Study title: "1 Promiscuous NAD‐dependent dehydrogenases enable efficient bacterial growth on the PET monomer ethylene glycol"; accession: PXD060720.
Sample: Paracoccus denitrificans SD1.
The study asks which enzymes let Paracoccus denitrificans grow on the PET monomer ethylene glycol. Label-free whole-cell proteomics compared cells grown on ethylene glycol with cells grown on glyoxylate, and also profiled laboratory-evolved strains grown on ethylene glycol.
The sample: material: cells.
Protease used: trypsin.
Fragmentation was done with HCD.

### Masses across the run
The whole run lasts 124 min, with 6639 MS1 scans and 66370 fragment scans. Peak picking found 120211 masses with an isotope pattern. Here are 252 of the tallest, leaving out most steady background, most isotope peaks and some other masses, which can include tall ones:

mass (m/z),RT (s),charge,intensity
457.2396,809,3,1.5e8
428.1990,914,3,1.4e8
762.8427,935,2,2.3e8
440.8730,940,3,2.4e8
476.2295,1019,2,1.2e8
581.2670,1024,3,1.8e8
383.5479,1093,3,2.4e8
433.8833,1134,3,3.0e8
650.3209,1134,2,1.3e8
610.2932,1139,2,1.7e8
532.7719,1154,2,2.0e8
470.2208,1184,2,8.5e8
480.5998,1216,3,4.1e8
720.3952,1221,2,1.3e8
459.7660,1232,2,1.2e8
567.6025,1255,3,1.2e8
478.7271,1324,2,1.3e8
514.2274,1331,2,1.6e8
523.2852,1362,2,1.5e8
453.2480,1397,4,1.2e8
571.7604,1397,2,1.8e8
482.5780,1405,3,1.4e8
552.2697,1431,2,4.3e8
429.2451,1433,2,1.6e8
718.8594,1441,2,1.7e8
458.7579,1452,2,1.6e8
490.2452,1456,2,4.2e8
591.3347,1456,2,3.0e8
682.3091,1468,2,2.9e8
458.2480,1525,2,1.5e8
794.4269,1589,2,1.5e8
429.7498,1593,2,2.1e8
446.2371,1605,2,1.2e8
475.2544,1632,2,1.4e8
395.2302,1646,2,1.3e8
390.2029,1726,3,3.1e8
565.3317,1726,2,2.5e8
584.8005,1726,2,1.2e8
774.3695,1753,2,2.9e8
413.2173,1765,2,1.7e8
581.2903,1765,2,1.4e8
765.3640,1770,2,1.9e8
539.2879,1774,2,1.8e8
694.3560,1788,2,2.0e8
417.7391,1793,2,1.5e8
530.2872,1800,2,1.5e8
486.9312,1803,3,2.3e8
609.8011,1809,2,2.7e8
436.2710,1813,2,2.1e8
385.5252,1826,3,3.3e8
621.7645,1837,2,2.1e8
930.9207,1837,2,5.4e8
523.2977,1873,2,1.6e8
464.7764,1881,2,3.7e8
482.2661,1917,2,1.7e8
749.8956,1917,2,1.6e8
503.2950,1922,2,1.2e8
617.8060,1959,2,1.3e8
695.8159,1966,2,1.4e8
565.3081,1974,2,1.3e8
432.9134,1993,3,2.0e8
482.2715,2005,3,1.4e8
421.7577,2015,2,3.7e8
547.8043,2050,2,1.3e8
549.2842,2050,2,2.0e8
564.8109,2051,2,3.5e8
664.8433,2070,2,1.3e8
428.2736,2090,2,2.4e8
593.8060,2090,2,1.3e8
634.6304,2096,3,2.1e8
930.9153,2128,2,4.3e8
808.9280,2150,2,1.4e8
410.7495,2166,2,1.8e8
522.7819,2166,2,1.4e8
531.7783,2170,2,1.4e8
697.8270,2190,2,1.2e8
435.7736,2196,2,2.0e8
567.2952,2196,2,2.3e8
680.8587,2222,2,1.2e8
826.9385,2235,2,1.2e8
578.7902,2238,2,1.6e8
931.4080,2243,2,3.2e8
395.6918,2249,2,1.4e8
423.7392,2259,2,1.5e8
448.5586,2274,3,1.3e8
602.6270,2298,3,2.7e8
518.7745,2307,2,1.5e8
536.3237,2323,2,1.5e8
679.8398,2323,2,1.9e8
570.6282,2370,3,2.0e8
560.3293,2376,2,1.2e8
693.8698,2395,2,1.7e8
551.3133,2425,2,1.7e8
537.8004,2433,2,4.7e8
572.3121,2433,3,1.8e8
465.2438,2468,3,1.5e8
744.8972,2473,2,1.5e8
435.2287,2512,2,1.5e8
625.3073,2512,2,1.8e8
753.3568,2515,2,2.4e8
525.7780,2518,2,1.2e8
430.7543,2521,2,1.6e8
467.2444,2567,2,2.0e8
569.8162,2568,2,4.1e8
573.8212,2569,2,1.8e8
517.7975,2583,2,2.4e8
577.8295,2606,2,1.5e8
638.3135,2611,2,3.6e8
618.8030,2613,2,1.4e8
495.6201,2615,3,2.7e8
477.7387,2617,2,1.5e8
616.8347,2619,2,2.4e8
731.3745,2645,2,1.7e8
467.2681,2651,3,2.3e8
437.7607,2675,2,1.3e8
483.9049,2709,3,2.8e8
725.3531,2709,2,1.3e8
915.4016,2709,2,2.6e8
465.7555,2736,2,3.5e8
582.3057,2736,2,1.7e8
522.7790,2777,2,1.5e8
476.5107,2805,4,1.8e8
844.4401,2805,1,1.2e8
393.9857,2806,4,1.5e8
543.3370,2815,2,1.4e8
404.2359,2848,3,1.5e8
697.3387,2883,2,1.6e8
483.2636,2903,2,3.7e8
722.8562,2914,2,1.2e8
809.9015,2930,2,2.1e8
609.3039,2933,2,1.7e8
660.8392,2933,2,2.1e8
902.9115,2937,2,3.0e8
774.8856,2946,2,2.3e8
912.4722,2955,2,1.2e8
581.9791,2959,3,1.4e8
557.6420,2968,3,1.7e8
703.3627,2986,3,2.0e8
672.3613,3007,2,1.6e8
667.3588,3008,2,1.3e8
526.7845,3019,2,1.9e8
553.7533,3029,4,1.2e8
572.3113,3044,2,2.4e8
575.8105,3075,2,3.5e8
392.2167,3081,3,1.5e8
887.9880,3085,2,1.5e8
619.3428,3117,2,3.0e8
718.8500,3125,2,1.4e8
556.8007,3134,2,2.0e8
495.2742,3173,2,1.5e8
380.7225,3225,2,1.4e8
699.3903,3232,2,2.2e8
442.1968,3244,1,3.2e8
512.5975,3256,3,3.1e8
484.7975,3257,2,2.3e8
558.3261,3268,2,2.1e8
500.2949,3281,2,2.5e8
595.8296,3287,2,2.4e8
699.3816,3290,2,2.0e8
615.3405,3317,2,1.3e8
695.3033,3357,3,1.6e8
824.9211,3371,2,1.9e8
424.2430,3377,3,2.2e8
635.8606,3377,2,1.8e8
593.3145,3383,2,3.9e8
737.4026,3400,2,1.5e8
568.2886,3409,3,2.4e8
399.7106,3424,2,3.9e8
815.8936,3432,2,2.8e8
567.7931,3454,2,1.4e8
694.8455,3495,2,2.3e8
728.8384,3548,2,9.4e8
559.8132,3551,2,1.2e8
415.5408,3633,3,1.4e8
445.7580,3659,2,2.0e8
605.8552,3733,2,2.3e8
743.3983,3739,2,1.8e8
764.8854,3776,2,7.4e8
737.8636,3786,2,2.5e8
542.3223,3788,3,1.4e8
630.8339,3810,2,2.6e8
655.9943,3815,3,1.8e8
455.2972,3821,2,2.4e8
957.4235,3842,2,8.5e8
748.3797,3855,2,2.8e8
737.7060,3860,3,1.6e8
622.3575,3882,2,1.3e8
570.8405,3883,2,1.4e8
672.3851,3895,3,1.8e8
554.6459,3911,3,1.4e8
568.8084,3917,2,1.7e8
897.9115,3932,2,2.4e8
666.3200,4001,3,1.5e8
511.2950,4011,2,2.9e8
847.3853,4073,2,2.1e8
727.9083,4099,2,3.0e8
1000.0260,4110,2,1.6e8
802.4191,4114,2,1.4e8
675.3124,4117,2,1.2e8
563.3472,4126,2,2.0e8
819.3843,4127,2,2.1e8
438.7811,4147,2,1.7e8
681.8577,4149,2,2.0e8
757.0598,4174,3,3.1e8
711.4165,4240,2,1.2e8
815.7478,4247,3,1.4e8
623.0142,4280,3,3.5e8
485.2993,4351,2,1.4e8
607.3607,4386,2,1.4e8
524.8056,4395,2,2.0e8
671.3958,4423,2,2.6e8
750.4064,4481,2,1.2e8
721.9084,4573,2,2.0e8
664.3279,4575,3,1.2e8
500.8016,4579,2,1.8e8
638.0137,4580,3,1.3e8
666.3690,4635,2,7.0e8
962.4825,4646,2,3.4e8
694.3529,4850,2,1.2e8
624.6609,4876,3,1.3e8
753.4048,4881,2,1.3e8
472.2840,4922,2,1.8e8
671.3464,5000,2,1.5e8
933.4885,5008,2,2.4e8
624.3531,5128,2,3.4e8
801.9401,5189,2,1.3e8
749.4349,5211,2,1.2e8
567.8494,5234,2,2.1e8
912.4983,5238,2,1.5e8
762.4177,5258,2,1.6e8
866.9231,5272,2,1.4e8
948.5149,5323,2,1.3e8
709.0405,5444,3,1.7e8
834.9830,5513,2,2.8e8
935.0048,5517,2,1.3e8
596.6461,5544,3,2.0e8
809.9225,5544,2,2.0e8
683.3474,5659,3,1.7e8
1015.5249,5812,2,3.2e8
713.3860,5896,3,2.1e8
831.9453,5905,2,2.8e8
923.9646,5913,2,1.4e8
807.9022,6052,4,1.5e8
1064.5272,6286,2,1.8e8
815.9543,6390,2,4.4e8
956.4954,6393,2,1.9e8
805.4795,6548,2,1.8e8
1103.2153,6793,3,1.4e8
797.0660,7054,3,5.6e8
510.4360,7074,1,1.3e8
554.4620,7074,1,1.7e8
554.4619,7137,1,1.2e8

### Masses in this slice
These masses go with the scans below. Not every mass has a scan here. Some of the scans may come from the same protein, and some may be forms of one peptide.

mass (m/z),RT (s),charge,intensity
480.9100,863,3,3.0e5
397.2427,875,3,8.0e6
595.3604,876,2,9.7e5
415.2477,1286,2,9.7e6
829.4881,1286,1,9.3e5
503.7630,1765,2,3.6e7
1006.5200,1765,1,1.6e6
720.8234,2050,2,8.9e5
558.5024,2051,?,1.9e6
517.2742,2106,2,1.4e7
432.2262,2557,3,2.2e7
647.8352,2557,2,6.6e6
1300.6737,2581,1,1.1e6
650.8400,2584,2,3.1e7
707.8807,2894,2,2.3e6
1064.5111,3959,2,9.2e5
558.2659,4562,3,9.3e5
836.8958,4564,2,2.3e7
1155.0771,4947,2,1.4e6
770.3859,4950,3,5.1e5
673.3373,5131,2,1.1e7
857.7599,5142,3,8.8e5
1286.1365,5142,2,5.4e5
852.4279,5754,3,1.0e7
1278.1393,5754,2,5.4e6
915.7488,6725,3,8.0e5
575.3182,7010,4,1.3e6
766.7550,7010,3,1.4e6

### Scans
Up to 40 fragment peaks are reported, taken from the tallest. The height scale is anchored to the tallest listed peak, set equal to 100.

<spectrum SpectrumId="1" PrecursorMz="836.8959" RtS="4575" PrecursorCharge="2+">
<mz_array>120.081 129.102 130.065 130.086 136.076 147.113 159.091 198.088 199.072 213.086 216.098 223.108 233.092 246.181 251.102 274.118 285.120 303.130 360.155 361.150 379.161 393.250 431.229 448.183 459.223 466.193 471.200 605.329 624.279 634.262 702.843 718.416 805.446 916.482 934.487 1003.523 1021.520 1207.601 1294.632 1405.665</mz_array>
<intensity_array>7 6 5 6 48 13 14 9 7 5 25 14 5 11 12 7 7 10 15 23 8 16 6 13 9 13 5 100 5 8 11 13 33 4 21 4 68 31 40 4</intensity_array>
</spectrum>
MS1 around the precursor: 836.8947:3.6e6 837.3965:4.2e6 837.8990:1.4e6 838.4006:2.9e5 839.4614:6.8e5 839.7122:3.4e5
Sequences that fit:
* YSQSWSESLPDFVK	0.99
Annotated peaks:
| m/z | ion |
|---|---|
| 605.329 | y5 |
| 1021.520 | y9 |
| 136.076 | immonium Y |
| 1294.632 | y11 |
| 805.446 | y7 |
| 1207.601 | y10 |
| 216.098 | SQ internal |
| 361.150 | b3-H2O |
| 934.487 | y8 |
| 393.250 | y3 |
| 360.155 | PDF internal |
| 223.108 | a2 |
| 159.091 | immonium W |
| 718.416 | y6 |
| 448.183 | b4-H2O |
| 147.113 | y1 |
| 466.193 | b4 |
| 251.102 | b2 |
| 702.843 | y12-H2O++ |
| 246.181 | y2 |
| 303.130 | SQS internal |
| 459.223 | PDFV internal |
| 198.088 | SQ-H2O internal |
| 379.161 | b3 |
| 634.262 | b5-H2O |
| 274.118 | SW internal |
| 285.120 | SQS-H2O internal |
| 120.081 | immonium F |
| 129.102 | y1-H2O |
| 130.086 | y1-NH3 |
| 213.086 | PD internal |
| 233.092 | b2-H2O |
| 1405.665 | y12-NH3 |
| 916.482 | y8-H2O |

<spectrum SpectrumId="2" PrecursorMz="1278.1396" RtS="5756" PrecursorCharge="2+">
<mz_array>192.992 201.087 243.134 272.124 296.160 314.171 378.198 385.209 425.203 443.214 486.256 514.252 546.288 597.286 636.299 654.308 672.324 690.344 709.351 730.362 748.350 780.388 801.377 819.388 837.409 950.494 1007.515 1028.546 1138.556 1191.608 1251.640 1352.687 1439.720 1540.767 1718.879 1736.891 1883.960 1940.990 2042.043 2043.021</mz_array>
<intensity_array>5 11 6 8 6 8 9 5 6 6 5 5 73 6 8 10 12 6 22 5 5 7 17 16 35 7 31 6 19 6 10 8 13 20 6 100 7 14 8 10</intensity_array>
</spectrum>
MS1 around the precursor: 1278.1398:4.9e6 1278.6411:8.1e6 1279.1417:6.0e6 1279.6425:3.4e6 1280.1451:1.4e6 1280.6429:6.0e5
Sequences that fit:
* ELAEATGFPVTSTLMGLGAYPASGSK	0.99
Annotated peaks:
| m/z | ion |
|---|---|
| 1736.891 | y18 |
| 546.288 | y6 |
| 837.409 | y9 |
| 1007.515 | y11 |
| 709.351 | y7 |
| 1540.767 | y16 |
| 1138.556 | y12 |
| 801.377 | b8-H2O |
| 819.388 | b8 |
| 1940.990 | y20 |
| 1439.720 | y15 |
| 672.324 | b7 |
| 201.087 | AE internal |
| 654.308 | b7-H2O |
| 1251.640 | y13 |
| 378.198 | y4 |
| 1352.687 | y14 |
| 272.124 | AEA internal |
| 314.171 | b3 |
| 2042.043 | y21 |
| 1883.960 | y19 |
| 950.494 | y10 |
| 780.388 | y8 |
| 597.286 | b6-H2O |
| 296.160 | b3-H2O |
| 1718.879 | b17 |
| 443.214 | b4 |
| 425.203 | b4-H2O |
| 243.134 | b2 |
| 385.209 | LAEA internal |
| 514.252 | b5 |
| 486.256 | a5 |

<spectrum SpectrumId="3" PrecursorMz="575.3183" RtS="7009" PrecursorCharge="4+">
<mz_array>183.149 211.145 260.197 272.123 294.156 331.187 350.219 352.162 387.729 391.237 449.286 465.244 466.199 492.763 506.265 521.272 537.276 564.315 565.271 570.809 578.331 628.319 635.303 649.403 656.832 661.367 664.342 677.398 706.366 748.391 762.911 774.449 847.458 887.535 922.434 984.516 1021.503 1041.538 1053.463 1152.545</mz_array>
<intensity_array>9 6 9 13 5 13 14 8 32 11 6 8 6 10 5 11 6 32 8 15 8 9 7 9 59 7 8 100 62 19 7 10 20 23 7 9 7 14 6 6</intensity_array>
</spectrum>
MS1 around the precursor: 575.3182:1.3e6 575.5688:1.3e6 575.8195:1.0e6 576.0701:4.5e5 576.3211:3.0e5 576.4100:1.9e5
Sequences that fit:
* VIHVDLPIVGDVGHVLEDMLK	0.99
Annotated peaks:
| m/z | ion |
|---|---|
| 677.398 | b6 |
| 706.366 | y13++ |
| 656.832 | y12++ |
| 564.315 | b5 |
| 387.729 | b7++ |
| 887.535 | b8 |
| 847.458 | y7 |
| 748.391 | y6 |
| 570.809 | y10++ |
| 350.219 | b3 |
| 1041.538 | y9 |
| 272.123 | VGD internal |
| 391.237 | y3 |
| 521.272 | y9++ |
| 492.763 | y8++ |
| 774.449 | b7 |
| 260.197 | y2 |
| 628.319 | y11++ |
| 984.516 | y8 |
| 649.403 | a6 |
| 183.149 | LP-CO internal |
| 352.162 | HVD internal |
| 465.244 | IHVD internal |
| 635.303 | y5 |
| 762.911 | y14++ |
| 449.286 | b4 |
| 211.145 | LP internal |
| 294.156 | VGH internal |
| 506.265 | y4 |

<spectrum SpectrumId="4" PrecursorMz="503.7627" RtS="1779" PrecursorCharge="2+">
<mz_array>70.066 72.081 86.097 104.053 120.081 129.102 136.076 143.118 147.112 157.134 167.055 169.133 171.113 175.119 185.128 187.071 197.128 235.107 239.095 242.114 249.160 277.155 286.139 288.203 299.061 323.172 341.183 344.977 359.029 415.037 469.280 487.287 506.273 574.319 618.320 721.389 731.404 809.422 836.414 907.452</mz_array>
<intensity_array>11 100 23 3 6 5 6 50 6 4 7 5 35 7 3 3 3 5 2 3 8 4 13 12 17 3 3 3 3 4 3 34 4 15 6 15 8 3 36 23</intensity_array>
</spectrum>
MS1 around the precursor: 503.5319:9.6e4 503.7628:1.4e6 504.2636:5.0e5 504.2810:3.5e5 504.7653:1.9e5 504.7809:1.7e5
Sequences that fit:
* VADFSPGSVK	0.99
Annotated peaks:
| m/z | ion |
|---|---|
| 72.081 | immonium V |
| 143.118 | a2 |
| 836.414 | y8 |
| 171.113 | b2 |
| 487.287 | y5 |
| 907.452 | y9 |
| 574.319 | y6 |
| 721.389 | y7 |
| 286.139 | b3 |
| 70.066 | immonium P |
| 120.081 | immonium F |
| 147.112 | y1 |
| 129.102 | y1-H2O |
| 235.107 | FS internal |
| 187.071 | AD internal |
| 341.183 | PGSV internal |
| 469.280 | y5-H2O |
| 242.114 | SPG internal |

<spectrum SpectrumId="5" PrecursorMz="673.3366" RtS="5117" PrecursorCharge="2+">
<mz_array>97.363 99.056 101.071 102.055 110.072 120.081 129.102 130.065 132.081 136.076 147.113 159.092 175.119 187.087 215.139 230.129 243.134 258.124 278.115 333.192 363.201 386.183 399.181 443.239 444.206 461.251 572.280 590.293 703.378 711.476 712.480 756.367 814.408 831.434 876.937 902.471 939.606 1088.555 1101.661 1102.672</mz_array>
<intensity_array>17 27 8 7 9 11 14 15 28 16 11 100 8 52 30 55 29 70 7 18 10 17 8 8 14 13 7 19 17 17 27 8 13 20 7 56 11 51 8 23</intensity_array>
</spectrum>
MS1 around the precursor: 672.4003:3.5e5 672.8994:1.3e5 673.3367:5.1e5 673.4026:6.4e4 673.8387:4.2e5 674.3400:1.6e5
Sequences that fit:
* AWWAQIEQWK	0.99
Annotated peaks:
| m/z | ion |
|---|---|
| 159.092 | immonium W |
| 258.124 | b2 |
| 902.471 | y7 |
| 230.129 | a2 |
| 1088.555 | y8 |
| 215.139 | IE-CO internal |
| 243.134 | IE internal |
| 831.434 | y6 |
| 590.293 | y4 |
| 333.192 | y2 |
| 703.378 | y5 |
| 386.183 | WAQ internal |
| 444.206 | b3 |
| 129.102 | y1-H2O |
| 814.408 | y6-NH3 |
| 461.251 | y3 |
| 147.113 | y1 |
| 101.071 | immonium Q |
| 443.239 | y3-H2O |
| 102.055 | immonium E |
| 572.280 | y4-H2O |

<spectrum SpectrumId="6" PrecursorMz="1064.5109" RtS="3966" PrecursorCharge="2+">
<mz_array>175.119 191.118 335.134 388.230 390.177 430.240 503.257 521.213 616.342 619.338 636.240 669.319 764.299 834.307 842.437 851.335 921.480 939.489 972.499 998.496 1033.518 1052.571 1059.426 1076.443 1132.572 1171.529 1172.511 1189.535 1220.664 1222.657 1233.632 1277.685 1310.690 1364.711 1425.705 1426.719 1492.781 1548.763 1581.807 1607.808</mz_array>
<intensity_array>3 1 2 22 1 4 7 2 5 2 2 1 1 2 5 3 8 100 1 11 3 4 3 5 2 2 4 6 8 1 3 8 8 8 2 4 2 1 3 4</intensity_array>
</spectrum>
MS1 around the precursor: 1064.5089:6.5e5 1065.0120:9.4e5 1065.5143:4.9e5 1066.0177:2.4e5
Sequences that fit: not identified

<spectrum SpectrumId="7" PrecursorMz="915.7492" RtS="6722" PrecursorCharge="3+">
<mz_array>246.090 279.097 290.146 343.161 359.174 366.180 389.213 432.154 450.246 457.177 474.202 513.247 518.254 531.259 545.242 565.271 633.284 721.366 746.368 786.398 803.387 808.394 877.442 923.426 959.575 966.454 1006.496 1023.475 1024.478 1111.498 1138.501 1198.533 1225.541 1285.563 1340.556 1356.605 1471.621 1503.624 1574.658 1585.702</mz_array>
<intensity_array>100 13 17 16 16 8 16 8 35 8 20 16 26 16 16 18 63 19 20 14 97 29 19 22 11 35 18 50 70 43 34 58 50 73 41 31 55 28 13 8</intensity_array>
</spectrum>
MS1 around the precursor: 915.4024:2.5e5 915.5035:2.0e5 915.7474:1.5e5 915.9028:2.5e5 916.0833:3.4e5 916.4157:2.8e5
Sequences that fit: no confident match

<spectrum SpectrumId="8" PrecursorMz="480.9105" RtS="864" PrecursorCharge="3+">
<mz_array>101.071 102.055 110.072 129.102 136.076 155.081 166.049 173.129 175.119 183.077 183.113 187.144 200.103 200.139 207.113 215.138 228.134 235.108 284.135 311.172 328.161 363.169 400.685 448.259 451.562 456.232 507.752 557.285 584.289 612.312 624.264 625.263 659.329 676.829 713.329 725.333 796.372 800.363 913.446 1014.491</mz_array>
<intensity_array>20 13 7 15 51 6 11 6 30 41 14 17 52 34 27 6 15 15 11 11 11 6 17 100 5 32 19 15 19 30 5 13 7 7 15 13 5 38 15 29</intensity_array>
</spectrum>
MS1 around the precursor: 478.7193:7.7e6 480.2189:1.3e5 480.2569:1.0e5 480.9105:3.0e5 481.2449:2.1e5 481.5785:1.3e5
Sequences that fit:
* AQQVTLSEQGSHR	0.99
Annotated peaks:
| m/z | ion |
|---|---|
| 200.103 | b2 |
| 183.077 | b2-NH3 |
| 800.363 | y7 |
| 200.139 | QV-CO internal |
| 456.232 | y4 |
| 175.119 | y1 |
| 612.312 | y11-H2O++ |
| 1014.491 | y9 |
| 101.071 | immonium Q |
| 584.289 | y5 |
| 507.752 | y9++ |
| 400.685 | y7++ |
| 187.144 | TL-CO internal |
| 913.446 | y8 |
| 557.285 | y10++ |
| 713.329 | y6 |
| 228.134 | QV internal |
| 102.055 | immonium E |
| 284.135 | y5-NH3++ |
| 328.161 | b3 |
| 110.072 | immonium H |
| 676.829 | y12-NH3++ |
| 215.138 | TL internal |

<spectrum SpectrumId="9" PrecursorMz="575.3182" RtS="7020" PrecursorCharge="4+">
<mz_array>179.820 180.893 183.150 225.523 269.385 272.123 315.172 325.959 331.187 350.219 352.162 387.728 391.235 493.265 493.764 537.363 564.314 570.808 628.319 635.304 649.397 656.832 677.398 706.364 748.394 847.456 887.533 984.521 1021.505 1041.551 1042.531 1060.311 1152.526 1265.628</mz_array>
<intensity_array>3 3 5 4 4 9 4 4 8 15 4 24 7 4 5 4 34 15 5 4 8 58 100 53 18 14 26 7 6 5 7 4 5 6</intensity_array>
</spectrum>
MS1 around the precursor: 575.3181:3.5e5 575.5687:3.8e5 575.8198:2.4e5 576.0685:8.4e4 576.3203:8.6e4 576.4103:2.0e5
Same precursor as scan 3 and at about the same time. Shared peaks include scan 3's y6, y7, y8, y9, y10++, y11++, y12++ and y13++.
Sequences that fit:
* VIHVDLPIVGDVGHVLEDMLK	0.99
Annotated peaks:
| m/z | ion |
|---|---|
| 677.398 | b6 |
| 656.832 | y12++ |
| 706.364 | y13++ |
| 564.314 | b5 |
| 887.533 | b8 |
| 387.728 | b7++ |
| 748.394 | y6 |
| 350.219 | b3 |
| 570.808 | y10++ |
| 847.456 | y7 |
| 272.123 | VGD internal |
| 984.521 | y8 |
| 391.235 | y3 |
| 1041.551 | y9 |
| 628.319 | y11++ |
| 635.304 | y5 |
| 352.162 | HVD internal |

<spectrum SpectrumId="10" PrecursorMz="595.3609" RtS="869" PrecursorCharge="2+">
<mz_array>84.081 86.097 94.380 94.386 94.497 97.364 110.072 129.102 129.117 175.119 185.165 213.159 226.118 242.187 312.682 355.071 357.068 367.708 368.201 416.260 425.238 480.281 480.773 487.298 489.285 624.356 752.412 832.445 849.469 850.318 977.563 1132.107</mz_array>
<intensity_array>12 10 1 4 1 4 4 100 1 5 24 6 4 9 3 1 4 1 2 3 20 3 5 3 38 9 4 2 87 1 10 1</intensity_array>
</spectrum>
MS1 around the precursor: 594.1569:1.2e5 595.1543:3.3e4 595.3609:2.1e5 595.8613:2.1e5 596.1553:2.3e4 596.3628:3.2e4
Sequences that fit:
* VIKPQHALQR	0.99
Annotated peaks:
| m/z | ion |
|---|---|
| 849.469 | y7 |
| 489.285 | y8++ |
| 185.165 | a2 |
| 425.238 | y7++ |
| 84.081 | immonium K-NH3 |
| 86.097 | immonium L/I |
| 977.563 | y8 |
| 242.187 | IK internal |
| 624.356 | y5 |
| 213.159 | b2 |
| 480.773 | y8-NH3++ |
| 175.119 | y1 |
| 226.118 | PQ internal |
| 752.412 | y6 |
| 110.072 | immonium H |
| 416.260 | y3 |
| 487.298 | y4 |
| 312.682 | y5++ |
| 368.201 | y6-NH3++ |
| 832.445 | y7-NH3 |

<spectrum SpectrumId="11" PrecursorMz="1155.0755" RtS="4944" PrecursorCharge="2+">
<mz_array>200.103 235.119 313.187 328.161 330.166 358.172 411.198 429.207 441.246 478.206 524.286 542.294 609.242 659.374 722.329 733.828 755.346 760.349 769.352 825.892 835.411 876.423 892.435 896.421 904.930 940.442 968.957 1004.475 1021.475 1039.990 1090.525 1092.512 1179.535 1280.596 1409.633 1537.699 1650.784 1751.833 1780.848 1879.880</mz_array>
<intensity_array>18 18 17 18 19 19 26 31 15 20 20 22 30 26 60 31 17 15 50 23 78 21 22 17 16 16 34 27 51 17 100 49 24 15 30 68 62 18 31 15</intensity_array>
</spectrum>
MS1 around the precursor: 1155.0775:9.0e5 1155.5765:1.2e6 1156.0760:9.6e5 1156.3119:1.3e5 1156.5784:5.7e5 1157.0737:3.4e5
Sequences that fit:
* PHNEMLLGEASTEGAITGAGAALV	0.99
Annotated peaks:
| m/z | ion |
|---|---|
| 835.411 | b7 |
| 1537.699 | b15 |
| 1650.784 | b16 |
| 722.329 | b6 |
| 1021.475 | b9 |
| 769.352 | b15++ |
| 1092.512 | b10 |
| 968.957 | b20++ |
| 733.828 | b14++ |
| 1409.633 | b13 |
| 609.242 | b5 |
| 1004.475 | b21++ |
| 659.374 | y8 |
| 1179.535 | b11 |
| 825.892 | b16++ |
| 892.435 | b8 |
| 876.423 | b17++ |
| 478.206 | b4 |
| 200.103 | AGA internal |
| 235.119 | b2 |
| 1751.833 | b17 |
| 896.421 | b18-NH3++ |
| 1039.990 | b22++ |
| 313.187 | GAAL internal |
| 904.930 | b18++ |
| 940.442 | b19++ |
| 760.349 | b15-H2O++ |
| 1879.880 | b19 |
| 1280.596 | b12 |

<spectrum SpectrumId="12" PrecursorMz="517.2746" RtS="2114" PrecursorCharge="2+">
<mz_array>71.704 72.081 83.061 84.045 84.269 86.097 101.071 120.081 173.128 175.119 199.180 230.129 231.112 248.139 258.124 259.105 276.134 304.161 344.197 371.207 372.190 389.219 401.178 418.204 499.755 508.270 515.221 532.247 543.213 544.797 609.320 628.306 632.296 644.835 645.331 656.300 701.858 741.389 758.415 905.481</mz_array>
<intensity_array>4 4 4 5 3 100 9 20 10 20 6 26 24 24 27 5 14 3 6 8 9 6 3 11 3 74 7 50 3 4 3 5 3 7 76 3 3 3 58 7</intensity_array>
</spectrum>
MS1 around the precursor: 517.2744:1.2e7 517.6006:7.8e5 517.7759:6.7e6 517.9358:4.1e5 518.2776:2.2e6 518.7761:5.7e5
Sequences that fit:
* QFILNNER	0.99
Annotated peaks:
| m/z | ion |
|---|---|
| 86.097 | immonium L/I |
| 645.331 | y5 |
| 508.270 | prec-H2O++ |
| 758.415 | y6 |
| 532.247 | y4 |
| 258.124 | b2-H2O |
| 248.139 | a2 |
| 175.119 | y1 |
| 120.081 | immonium F |
| 276.134 | b2 |
| 418.204 | y3 |
| 372.190 | b3-NH3 |
| 101.071 | a1 |
| 371.207 | b3-H2O |
| 515.221 | y4-NH3 |
| 905.481 | y7 |
| 389.219 | b3 |
| 84.045 | immonium E-H2O |
| 259.105 | b2-NH3 |
| 628.306 | y5-NH3 |
| 741.389 | y6-NH3 |
| 304.161 | y2 |
| 401.178 | y3-NH3 |

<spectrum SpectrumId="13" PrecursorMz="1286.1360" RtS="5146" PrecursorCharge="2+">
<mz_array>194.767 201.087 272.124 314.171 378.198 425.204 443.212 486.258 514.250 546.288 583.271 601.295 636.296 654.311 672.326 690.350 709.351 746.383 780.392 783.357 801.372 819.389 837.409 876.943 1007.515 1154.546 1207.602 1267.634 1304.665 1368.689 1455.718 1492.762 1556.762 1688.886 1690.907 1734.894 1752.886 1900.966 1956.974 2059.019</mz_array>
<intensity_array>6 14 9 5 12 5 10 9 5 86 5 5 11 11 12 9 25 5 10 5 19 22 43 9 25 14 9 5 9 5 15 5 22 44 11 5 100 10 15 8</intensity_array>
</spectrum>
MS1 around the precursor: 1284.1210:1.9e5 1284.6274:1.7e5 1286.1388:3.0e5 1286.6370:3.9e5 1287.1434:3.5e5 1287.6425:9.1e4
Relative to scan 2, this peptide measures about 15.99 Da heavier. The peaks in common include that scan's b7, b8, y4, y6, y7, y8, y9 and y11. Shifted by that mass: that scan's y12 to 1154.546, y13 to 1267.634, y14 to 1368.689, y15 to 1455.718, y16 to 1556.762.
Sequences that fit:
* ELAEATGFPVTSTLM(+15.99)GLGAYPASGSK	0.99
Annotated peaks:
| m/z | ion |
|---|---|
| 1752.886 | y18 |
| 546.288 | y6 |
| 1688.886 | y18-CH4SO |
| 837.409 | y9 |
| 709.351 | y7 |
| 1007.515 | y11 |
| 819.389 | b8 |
| 1556.762 | y16 |
| 801.372 | b8-H2O |
| 1455.718 | y15 |
| 1956.974 | y20 |
| 1154.546 | y12 |
| 201.087 | AE internal |
| 672.326 | b7 |
| 378.198 | y4 |
| 654.311 | b7-H2O |
| 443.212 | b4 |
| 780.392 | y8 |
| 876.943 | y18++ |
| 486.258 | a5 |
| 272.124 | AEA internal |
| 314.171 | b3 |
| 1368.689 | y14 |
| 514.250 | b5 |
| 1492.762 | y16-CH4SO |
| 425.204 | b4-H2O |
| 1267.634 | y13 |

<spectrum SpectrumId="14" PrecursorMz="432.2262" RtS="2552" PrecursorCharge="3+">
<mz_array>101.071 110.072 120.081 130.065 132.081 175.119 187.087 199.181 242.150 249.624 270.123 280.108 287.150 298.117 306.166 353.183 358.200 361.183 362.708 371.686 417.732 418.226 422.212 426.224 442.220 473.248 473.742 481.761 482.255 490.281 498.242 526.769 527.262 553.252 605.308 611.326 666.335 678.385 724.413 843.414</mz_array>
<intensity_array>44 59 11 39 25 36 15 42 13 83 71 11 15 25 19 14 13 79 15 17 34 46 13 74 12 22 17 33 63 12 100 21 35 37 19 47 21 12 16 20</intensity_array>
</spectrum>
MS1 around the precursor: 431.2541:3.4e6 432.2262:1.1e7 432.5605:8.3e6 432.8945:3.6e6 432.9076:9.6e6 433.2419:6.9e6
Sequences that fit:
* QWQQLLHGER	0.99
Annotated peaks:
| m/z | ion |
|---|---|
| 498.242 | y4 |
| 249.624 | y4++ |
| 361.183 | y3 |
| 426.224 | prec-H2O+++ |
| 482.255 | y8-NH3++ |
| 110.072 | immonium H |
| 611.326 | y5 |
| 418.226 | y7-NH3++ |
| 101.071 | a1 |
| 553.252 | b4-H2O |
| 175.119 | y1 |
| 417.732 | y7-H2O++ |
| 481.761 | y8-H2O++ |
| 298.117 | b2-NH3 |
| 666.335 | b5-H2O |
| 306.166 | y5++ |
| 724.413 | y6 |
| 287.150 | a2 |
| 362.708 | y6++ |
| 242.150 | QL internal |

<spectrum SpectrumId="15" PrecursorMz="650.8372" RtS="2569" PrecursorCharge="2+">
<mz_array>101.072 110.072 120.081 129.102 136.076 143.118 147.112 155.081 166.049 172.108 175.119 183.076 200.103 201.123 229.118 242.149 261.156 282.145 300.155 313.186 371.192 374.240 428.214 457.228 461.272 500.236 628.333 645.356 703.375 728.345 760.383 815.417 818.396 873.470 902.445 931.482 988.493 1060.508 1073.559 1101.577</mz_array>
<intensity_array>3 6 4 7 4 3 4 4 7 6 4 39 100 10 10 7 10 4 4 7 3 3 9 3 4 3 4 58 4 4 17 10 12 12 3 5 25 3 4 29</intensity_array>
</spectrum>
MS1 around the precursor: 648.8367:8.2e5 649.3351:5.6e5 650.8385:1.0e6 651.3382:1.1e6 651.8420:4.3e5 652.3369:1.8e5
Sequences that fit:
* AQIDIDPSSINK	0.99
Annotated peaks:
| m/z | ion |
|---|---|
| 200.103 | b2 |
| 645.356 | y6 |
| 183.076 | b2-NH3 |
| 1101.577 | y10 |
| 988.493 | y9 |
| 760.383 | y7 |
| 873.470 | y8 |
| 261.156 | y2 |
| 229.118 | ID internal |
| 201.123 | SI internal |
| 428.214 | b4 |
| 313.186 | b3 |
| 129.102 | y1-H2O |
| 242.149 | QI internal |
| 172.108 | a2 |
| 461.272 | y4 |
| 147.112 | y1 |
| 628.333 | y6-NH3 |
| 457.228 | IDID internal |
| 374.240 | y3 |
| 101.072 | immonium Q |

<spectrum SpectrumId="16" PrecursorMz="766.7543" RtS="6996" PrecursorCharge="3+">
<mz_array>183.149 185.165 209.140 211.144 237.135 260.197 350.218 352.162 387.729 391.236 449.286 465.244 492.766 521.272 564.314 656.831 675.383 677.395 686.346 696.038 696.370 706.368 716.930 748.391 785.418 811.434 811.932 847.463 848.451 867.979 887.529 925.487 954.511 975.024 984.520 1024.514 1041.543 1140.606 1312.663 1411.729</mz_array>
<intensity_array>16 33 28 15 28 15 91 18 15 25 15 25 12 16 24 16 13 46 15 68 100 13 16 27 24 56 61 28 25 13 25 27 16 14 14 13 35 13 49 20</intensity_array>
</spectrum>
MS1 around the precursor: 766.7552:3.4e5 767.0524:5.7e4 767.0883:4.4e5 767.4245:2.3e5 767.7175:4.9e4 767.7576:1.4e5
Same neutral mass as scan 9, in a different charge state and at about the same time. Recurring here: that scan's b8, y3, y6, y7, y8, y9, y12++ and y13++.
Sequences that fit:
* VIHVDLPIVGDVGHVLEDMLK	0.99
Annotated peaks:
| m/z | ion |
|---|---|
| 696.370 | y19+++ isotope |
| 350.218 | b3 |
| 696.038 | y19+++ |
| 811.932 | y15++ isotope |
| 811.434 | y15++ |
| 1312.663 | y12 |
| 677.395 | b6 |
| 1041.543 | y9 |
| 185.165 | a2 |
| 209.140 | HV-CO internal |
| 237.135 | HV internal |
| 847.463 | y7 |
| 748.391 | y6 |
| 925.487 | y17++ |
| 887.529 | b8 |
| 465.244 | IHVD internal |
| 391.236 | y3 |
| 564.314 | b5 |
| 1411.729 | y13 |
| 352.162 | HVD internal |
| 183.149 | LP-CO internal |
| 954.511 | b18++ |
| 521.272 | y9++ |
| 656.831 | y12++ |
| 211.144 | LP internal |
| 449.286 | b4 |
| 260.197 | y2 |
| 387.729 | b7++ |
| 984.520 | y8 |
| 975.024 | y18++ |
| 1024.514 | y9-NH3 |
| 706.368 | y13++ |
| 867.979 | y16++ |
| 1140.606 | y10 |
| 492.766 | y8++ |

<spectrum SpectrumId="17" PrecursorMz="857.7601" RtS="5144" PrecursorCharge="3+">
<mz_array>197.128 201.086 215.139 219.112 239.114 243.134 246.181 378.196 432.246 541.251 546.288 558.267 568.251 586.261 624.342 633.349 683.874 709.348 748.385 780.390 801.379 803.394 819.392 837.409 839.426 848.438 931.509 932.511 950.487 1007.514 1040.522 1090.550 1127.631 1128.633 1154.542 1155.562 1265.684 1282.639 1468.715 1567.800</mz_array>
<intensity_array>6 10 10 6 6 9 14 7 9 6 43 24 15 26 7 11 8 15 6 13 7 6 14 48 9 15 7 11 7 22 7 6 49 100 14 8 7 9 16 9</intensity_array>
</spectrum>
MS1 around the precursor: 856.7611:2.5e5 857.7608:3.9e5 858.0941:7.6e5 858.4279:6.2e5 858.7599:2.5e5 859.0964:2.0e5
Same neutral mass as scan 13, at another charge and at about the same time. Recurring here: scan 13's b8, y4, y6, y7, y8, y9, y11 and y12.
Sequences that fit:
* ELAEATGFPVTSTLM(+15.99)GLGAYPASGSK	0.90
Annotated peaks:
| m/z | ion |
|---|---|
| 837.409 | y9 |
| 546.288 | y6 |
| 1007.514 | y11 |
| 709.348 | y7 |
| 819.392 | b8 |
| 1154.542 | y12 |
| 780.390 | y8 |
| 215.139 | a2 |
| 243.134 | b2 |
| 950.487 | y10 |
| 378.196 | y4 |
| 801.379 | b8-H2O |
| 1090.550 | y12-CH4SO |

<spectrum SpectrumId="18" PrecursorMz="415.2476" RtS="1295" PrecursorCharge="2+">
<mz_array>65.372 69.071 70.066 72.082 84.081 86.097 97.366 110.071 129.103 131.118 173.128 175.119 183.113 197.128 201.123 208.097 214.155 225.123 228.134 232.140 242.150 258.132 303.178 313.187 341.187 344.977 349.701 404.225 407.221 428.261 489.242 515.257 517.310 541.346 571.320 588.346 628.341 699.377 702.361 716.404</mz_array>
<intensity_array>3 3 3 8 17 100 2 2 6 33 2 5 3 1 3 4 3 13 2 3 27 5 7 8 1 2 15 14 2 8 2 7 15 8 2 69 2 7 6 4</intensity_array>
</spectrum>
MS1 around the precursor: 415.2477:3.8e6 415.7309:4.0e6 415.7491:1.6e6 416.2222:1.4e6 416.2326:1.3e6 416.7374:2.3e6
Sequences that fit:
* LQALTAGR	0.99
Annotated peaks:
| m/z | ion |
|---|---|
| 86.097 | immonium L/I |
| 588.346 | y6 |
| 242.150 | b2 |
| 517.310 | y5 |
| 349.701 | y7-H2O++ |
| 404.225 | y4 |
| 225.123 | b2-NH3 |
| 313.187 | b3 |
| 699.377 | y7-NH3 |
| 303.178 | y3 |
| 175.119 | y1 |
| 716.404 | y7 |
| 232.140 | y2 |
| 214.155 | a2 |
| 571.320 | y6-NH3 |

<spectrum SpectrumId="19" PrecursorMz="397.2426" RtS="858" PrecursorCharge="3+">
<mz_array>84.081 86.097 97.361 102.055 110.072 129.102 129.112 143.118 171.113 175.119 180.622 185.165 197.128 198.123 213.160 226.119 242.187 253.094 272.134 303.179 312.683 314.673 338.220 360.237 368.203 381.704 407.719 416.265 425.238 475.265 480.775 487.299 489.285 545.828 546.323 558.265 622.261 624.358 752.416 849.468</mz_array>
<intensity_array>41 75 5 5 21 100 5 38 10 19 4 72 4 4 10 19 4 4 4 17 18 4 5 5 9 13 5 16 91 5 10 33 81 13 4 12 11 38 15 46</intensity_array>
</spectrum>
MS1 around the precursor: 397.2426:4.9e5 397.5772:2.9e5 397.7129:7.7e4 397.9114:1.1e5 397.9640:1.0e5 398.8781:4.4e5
Same neutral mass as scan 10, at another charge and at about the same time. Shared peaks include that scan's y3, y4, y5, y5++, y6, y7, y7++ and y8++.
Sequences that fit:
* VIKPQHALQR	0.99
Annotated peaks:
| m/z | ion |
|---|---|
| 425.238 | y7++ |
| 489.285 | y8++ |
| 86.097 | immonium L/I |
| 185.165 | a2 |
| 849.468 | y7 |
| 84.081 | immonium K-NH3 |
| 624.358 | y5 |
| 487.299 | y4 |
| 110.072 | immonium H |
| 226.119 | PQ internal |
| 175.119 | y1 |
| 312.683 | y5++ |
| 303.179 | y2 |
| 416.265 | y3 |
| 752.416 | y6 |
| 545.828 | y9++ |
| 480.775 | y8-NH3++ |
| 213.160 | b2 |
| 368.203 | y6-NH3++ |
| 129.112 | immonium R |
| 242.187 | IK internal |
| 198.123 | PQ-CO internal |

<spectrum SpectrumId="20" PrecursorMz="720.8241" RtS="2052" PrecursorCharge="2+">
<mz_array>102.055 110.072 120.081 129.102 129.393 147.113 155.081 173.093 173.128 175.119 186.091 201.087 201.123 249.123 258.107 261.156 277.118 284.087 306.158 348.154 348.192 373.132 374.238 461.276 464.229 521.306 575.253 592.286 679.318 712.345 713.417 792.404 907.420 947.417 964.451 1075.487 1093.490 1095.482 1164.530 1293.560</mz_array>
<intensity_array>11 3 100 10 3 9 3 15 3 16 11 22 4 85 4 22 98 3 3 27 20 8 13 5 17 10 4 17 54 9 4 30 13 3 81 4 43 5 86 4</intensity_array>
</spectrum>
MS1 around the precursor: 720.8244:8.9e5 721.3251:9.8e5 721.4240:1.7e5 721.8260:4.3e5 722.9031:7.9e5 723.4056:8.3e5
Sequences that fit:
* FEAEGDLSQGTMR	0.99
Annotated peaks:
| m/z | ion |
|---|---|
| 120.081 | immonium F |
| 277.118 | b2 |
| 1164.530 | y11 |
| 249.123 | a2 |
| 964.451 | y9 |
| 679.318 | y6 |
| 1093.490 | y10 |
| 792.404 | y7 |
| 348.154 | b3 |
| 201.087 | EA internal |
| 592.286 | y5 |
| 464.229 | y4 |
| 175.119 | y1 |
| 173.093 | EA-CO internal |
| 907.420 | y8 |
| 102.055 | immonium E |
| 373.132 | AEGD internal |
| 1075.487 | y10-H2O |
| 1293.560 | y12 |
| 201.123 | LS internal |
| 575.253 | y5-NH3 |
| 258.107 | AEG internal |
| 306.158 | y2 |
| 947.417 | y9-NH3 |
| 173.128 | LS-CO internal |

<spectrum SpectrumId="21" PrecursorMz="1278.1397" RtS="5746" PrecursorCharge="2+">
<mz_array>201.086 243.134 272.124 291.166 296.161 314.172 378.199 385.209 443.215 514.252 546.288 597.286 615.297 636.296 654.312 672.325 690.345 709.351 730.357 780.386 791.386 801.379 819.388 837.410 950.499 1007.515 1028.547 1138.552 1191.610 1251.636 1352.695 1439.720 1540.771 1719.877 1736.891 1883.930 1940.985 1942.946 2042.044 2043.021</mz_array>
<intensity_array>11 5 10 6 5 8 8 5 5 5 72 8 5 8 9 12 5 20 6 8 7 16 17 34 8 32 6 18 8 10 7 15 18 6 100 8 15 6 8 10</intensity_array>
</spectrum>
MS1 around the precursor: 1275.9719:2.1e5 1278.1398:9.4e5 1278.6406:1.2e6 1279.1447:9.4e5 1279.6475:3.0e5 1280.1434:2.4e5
Same precursor as scan 2 and at about the same time. The peaks in common include that scan's y12, y13, y14, y15, y16, y18, y20 and y21.
Sequences that fit:
* ELAEATGFPVTSTLMGLGAYPASGSK	0.99
Annotated peaks:
| m/z | ion |
|---|---|
| 1736.891 | y18 |
| 546.288 | y6 |
| 837.410 | y9 |
| 1007.515 | y11 |
| 709.351 | y7 |
| 1138.552 | y12 |
| 1540.771 | y16 |
| 819.388 | b8 |
| 801.379 | b8-H2O |
| 1940.985 | y20 |
| 1439.720 | y15 |
| 672.325 | b7 |
| 201.086 | AE internal |
| 272.124 | AEA internal |
| 1251.636 | y13 |
| 654.312 | b7-H2O |
| 378.199 | y4 |
| 950.499 | y10 |
| 314.172 | b3 |
| 780.386 | y8 |
| 597.286 | b6-H2O |
| 2042.044 | y21 |
| 1352.695 | y14 |
| 1719.877 | y18-NH3 |
| 291.166 | y3 |
| 385.209 | LAEA internal |
| 243.134 | b2 |
| 514.252 | b5 |
| 615.297 | b6 |
| 296.161 | b3-H2O |
| 443.215 | b4 |

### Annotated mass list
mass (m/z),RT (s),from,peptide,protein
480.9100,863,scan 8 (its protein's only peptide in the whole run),AQQVTLSEQGSHR,"Efflux transporter, RND family, MFP subunit (A1B5L1) (rests on one peptide)"
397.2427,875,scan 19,VIKPQHALQR,Acetolactate synthase (A1B417)
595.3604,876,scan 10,VIKPQHALQR,Acetolactate synthase (A1B417)
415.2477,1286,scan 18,LQALTAGR,Acetolactate synthase (A1B417)
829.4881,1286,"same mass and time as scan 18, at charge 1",LQALTAGR,Acetolactate synthase (A1B417)
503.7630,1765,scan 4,VADFSPGSVK,Acetolactate synthase (A1B417)
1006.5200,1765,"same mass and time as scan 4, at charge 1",VADFSPGSVK,Acetolactate synthase (A1B417)
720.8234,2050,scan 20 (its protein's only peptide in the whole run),FEAEGDLSQGTMR,"Glutathione-dependent formaldehyde-activating, GFA (A1B005) (rests on one peptide)"
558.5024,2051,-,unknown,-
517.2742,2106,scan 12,QFILNNER,Acetolactate synthase (A1B417)
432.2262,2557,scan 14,QWQQLLHGER,Acetolactate synthase (A1B417)
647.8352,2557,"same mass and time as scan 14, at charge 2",QWQQLLHGER,Acetolactate synthase (A1B417)
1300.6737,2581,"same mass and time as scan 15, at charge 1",AQIDIDPSSINK,Acetolactate synthase (A1B417)
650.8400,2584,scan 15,AQIDIDPSSINK,Acetolactate synthase (A1B417)
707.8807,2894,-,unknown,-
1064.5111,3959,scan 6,unknown,-
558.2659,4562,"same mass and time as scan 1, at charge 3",YSQSWSESLPDFVK,Acetolactate synthase (A1B417)
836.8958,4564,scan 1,YSQSWSESLPDFVK,Acetolactate synthase (A1B417)
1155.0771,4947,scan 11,PHNEMLLGEASTEGAITGAGAALV,Acetolactate synthase (A1B417)
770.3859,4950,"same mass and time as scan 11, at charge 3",PHNEMLLGEASTEGAITGAGAALV,Acetolactate synthase (A1B417)
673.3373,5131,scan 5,AWWAQIEQWK,Acetolactate synthase (A1B417)
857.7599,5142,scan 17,ELAEATGFPVTSTLM(+15.99)GLGAYPASGSK,Acetolactate synthase (A1B417)
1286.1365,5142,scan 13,ELAEATGFPVTSTLM(+15.99)GLGAYPASGSK,Acetolactate synthase (A1B417)
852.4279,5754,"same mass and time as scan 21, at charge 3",ELAEATGFPVTSTLMGLGAYPASGSK,Acetolactate synthase (A1B417)
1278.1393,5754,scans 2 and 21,ELAEATGFPVTSTLMGLGAYPASGSK,Acetolactate synthase (A1B417)
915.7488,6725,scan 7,unknown,-
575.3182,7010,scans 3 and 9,VIHVDLPIVGDVGHVLEDMLK,Acetolactate synthase (A1B417)
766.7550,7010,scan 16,VIHVDLPIVGDVGHVLEDMLK,Acetolactate synthase (A1B417)

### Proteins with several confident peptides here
- Scans 1, 2, 3, 4, 5, 9, 10, 11, 12, 13, 14, 15, 16, 17, 18, 19 and 21: 11 peptides of Acetolactate synthase (Pden_2169, A1B417). These scans cover residues 220-245, 283-325, 341-350, 363-380, 463-470, 476-499 and 552-575 of its 575 residues.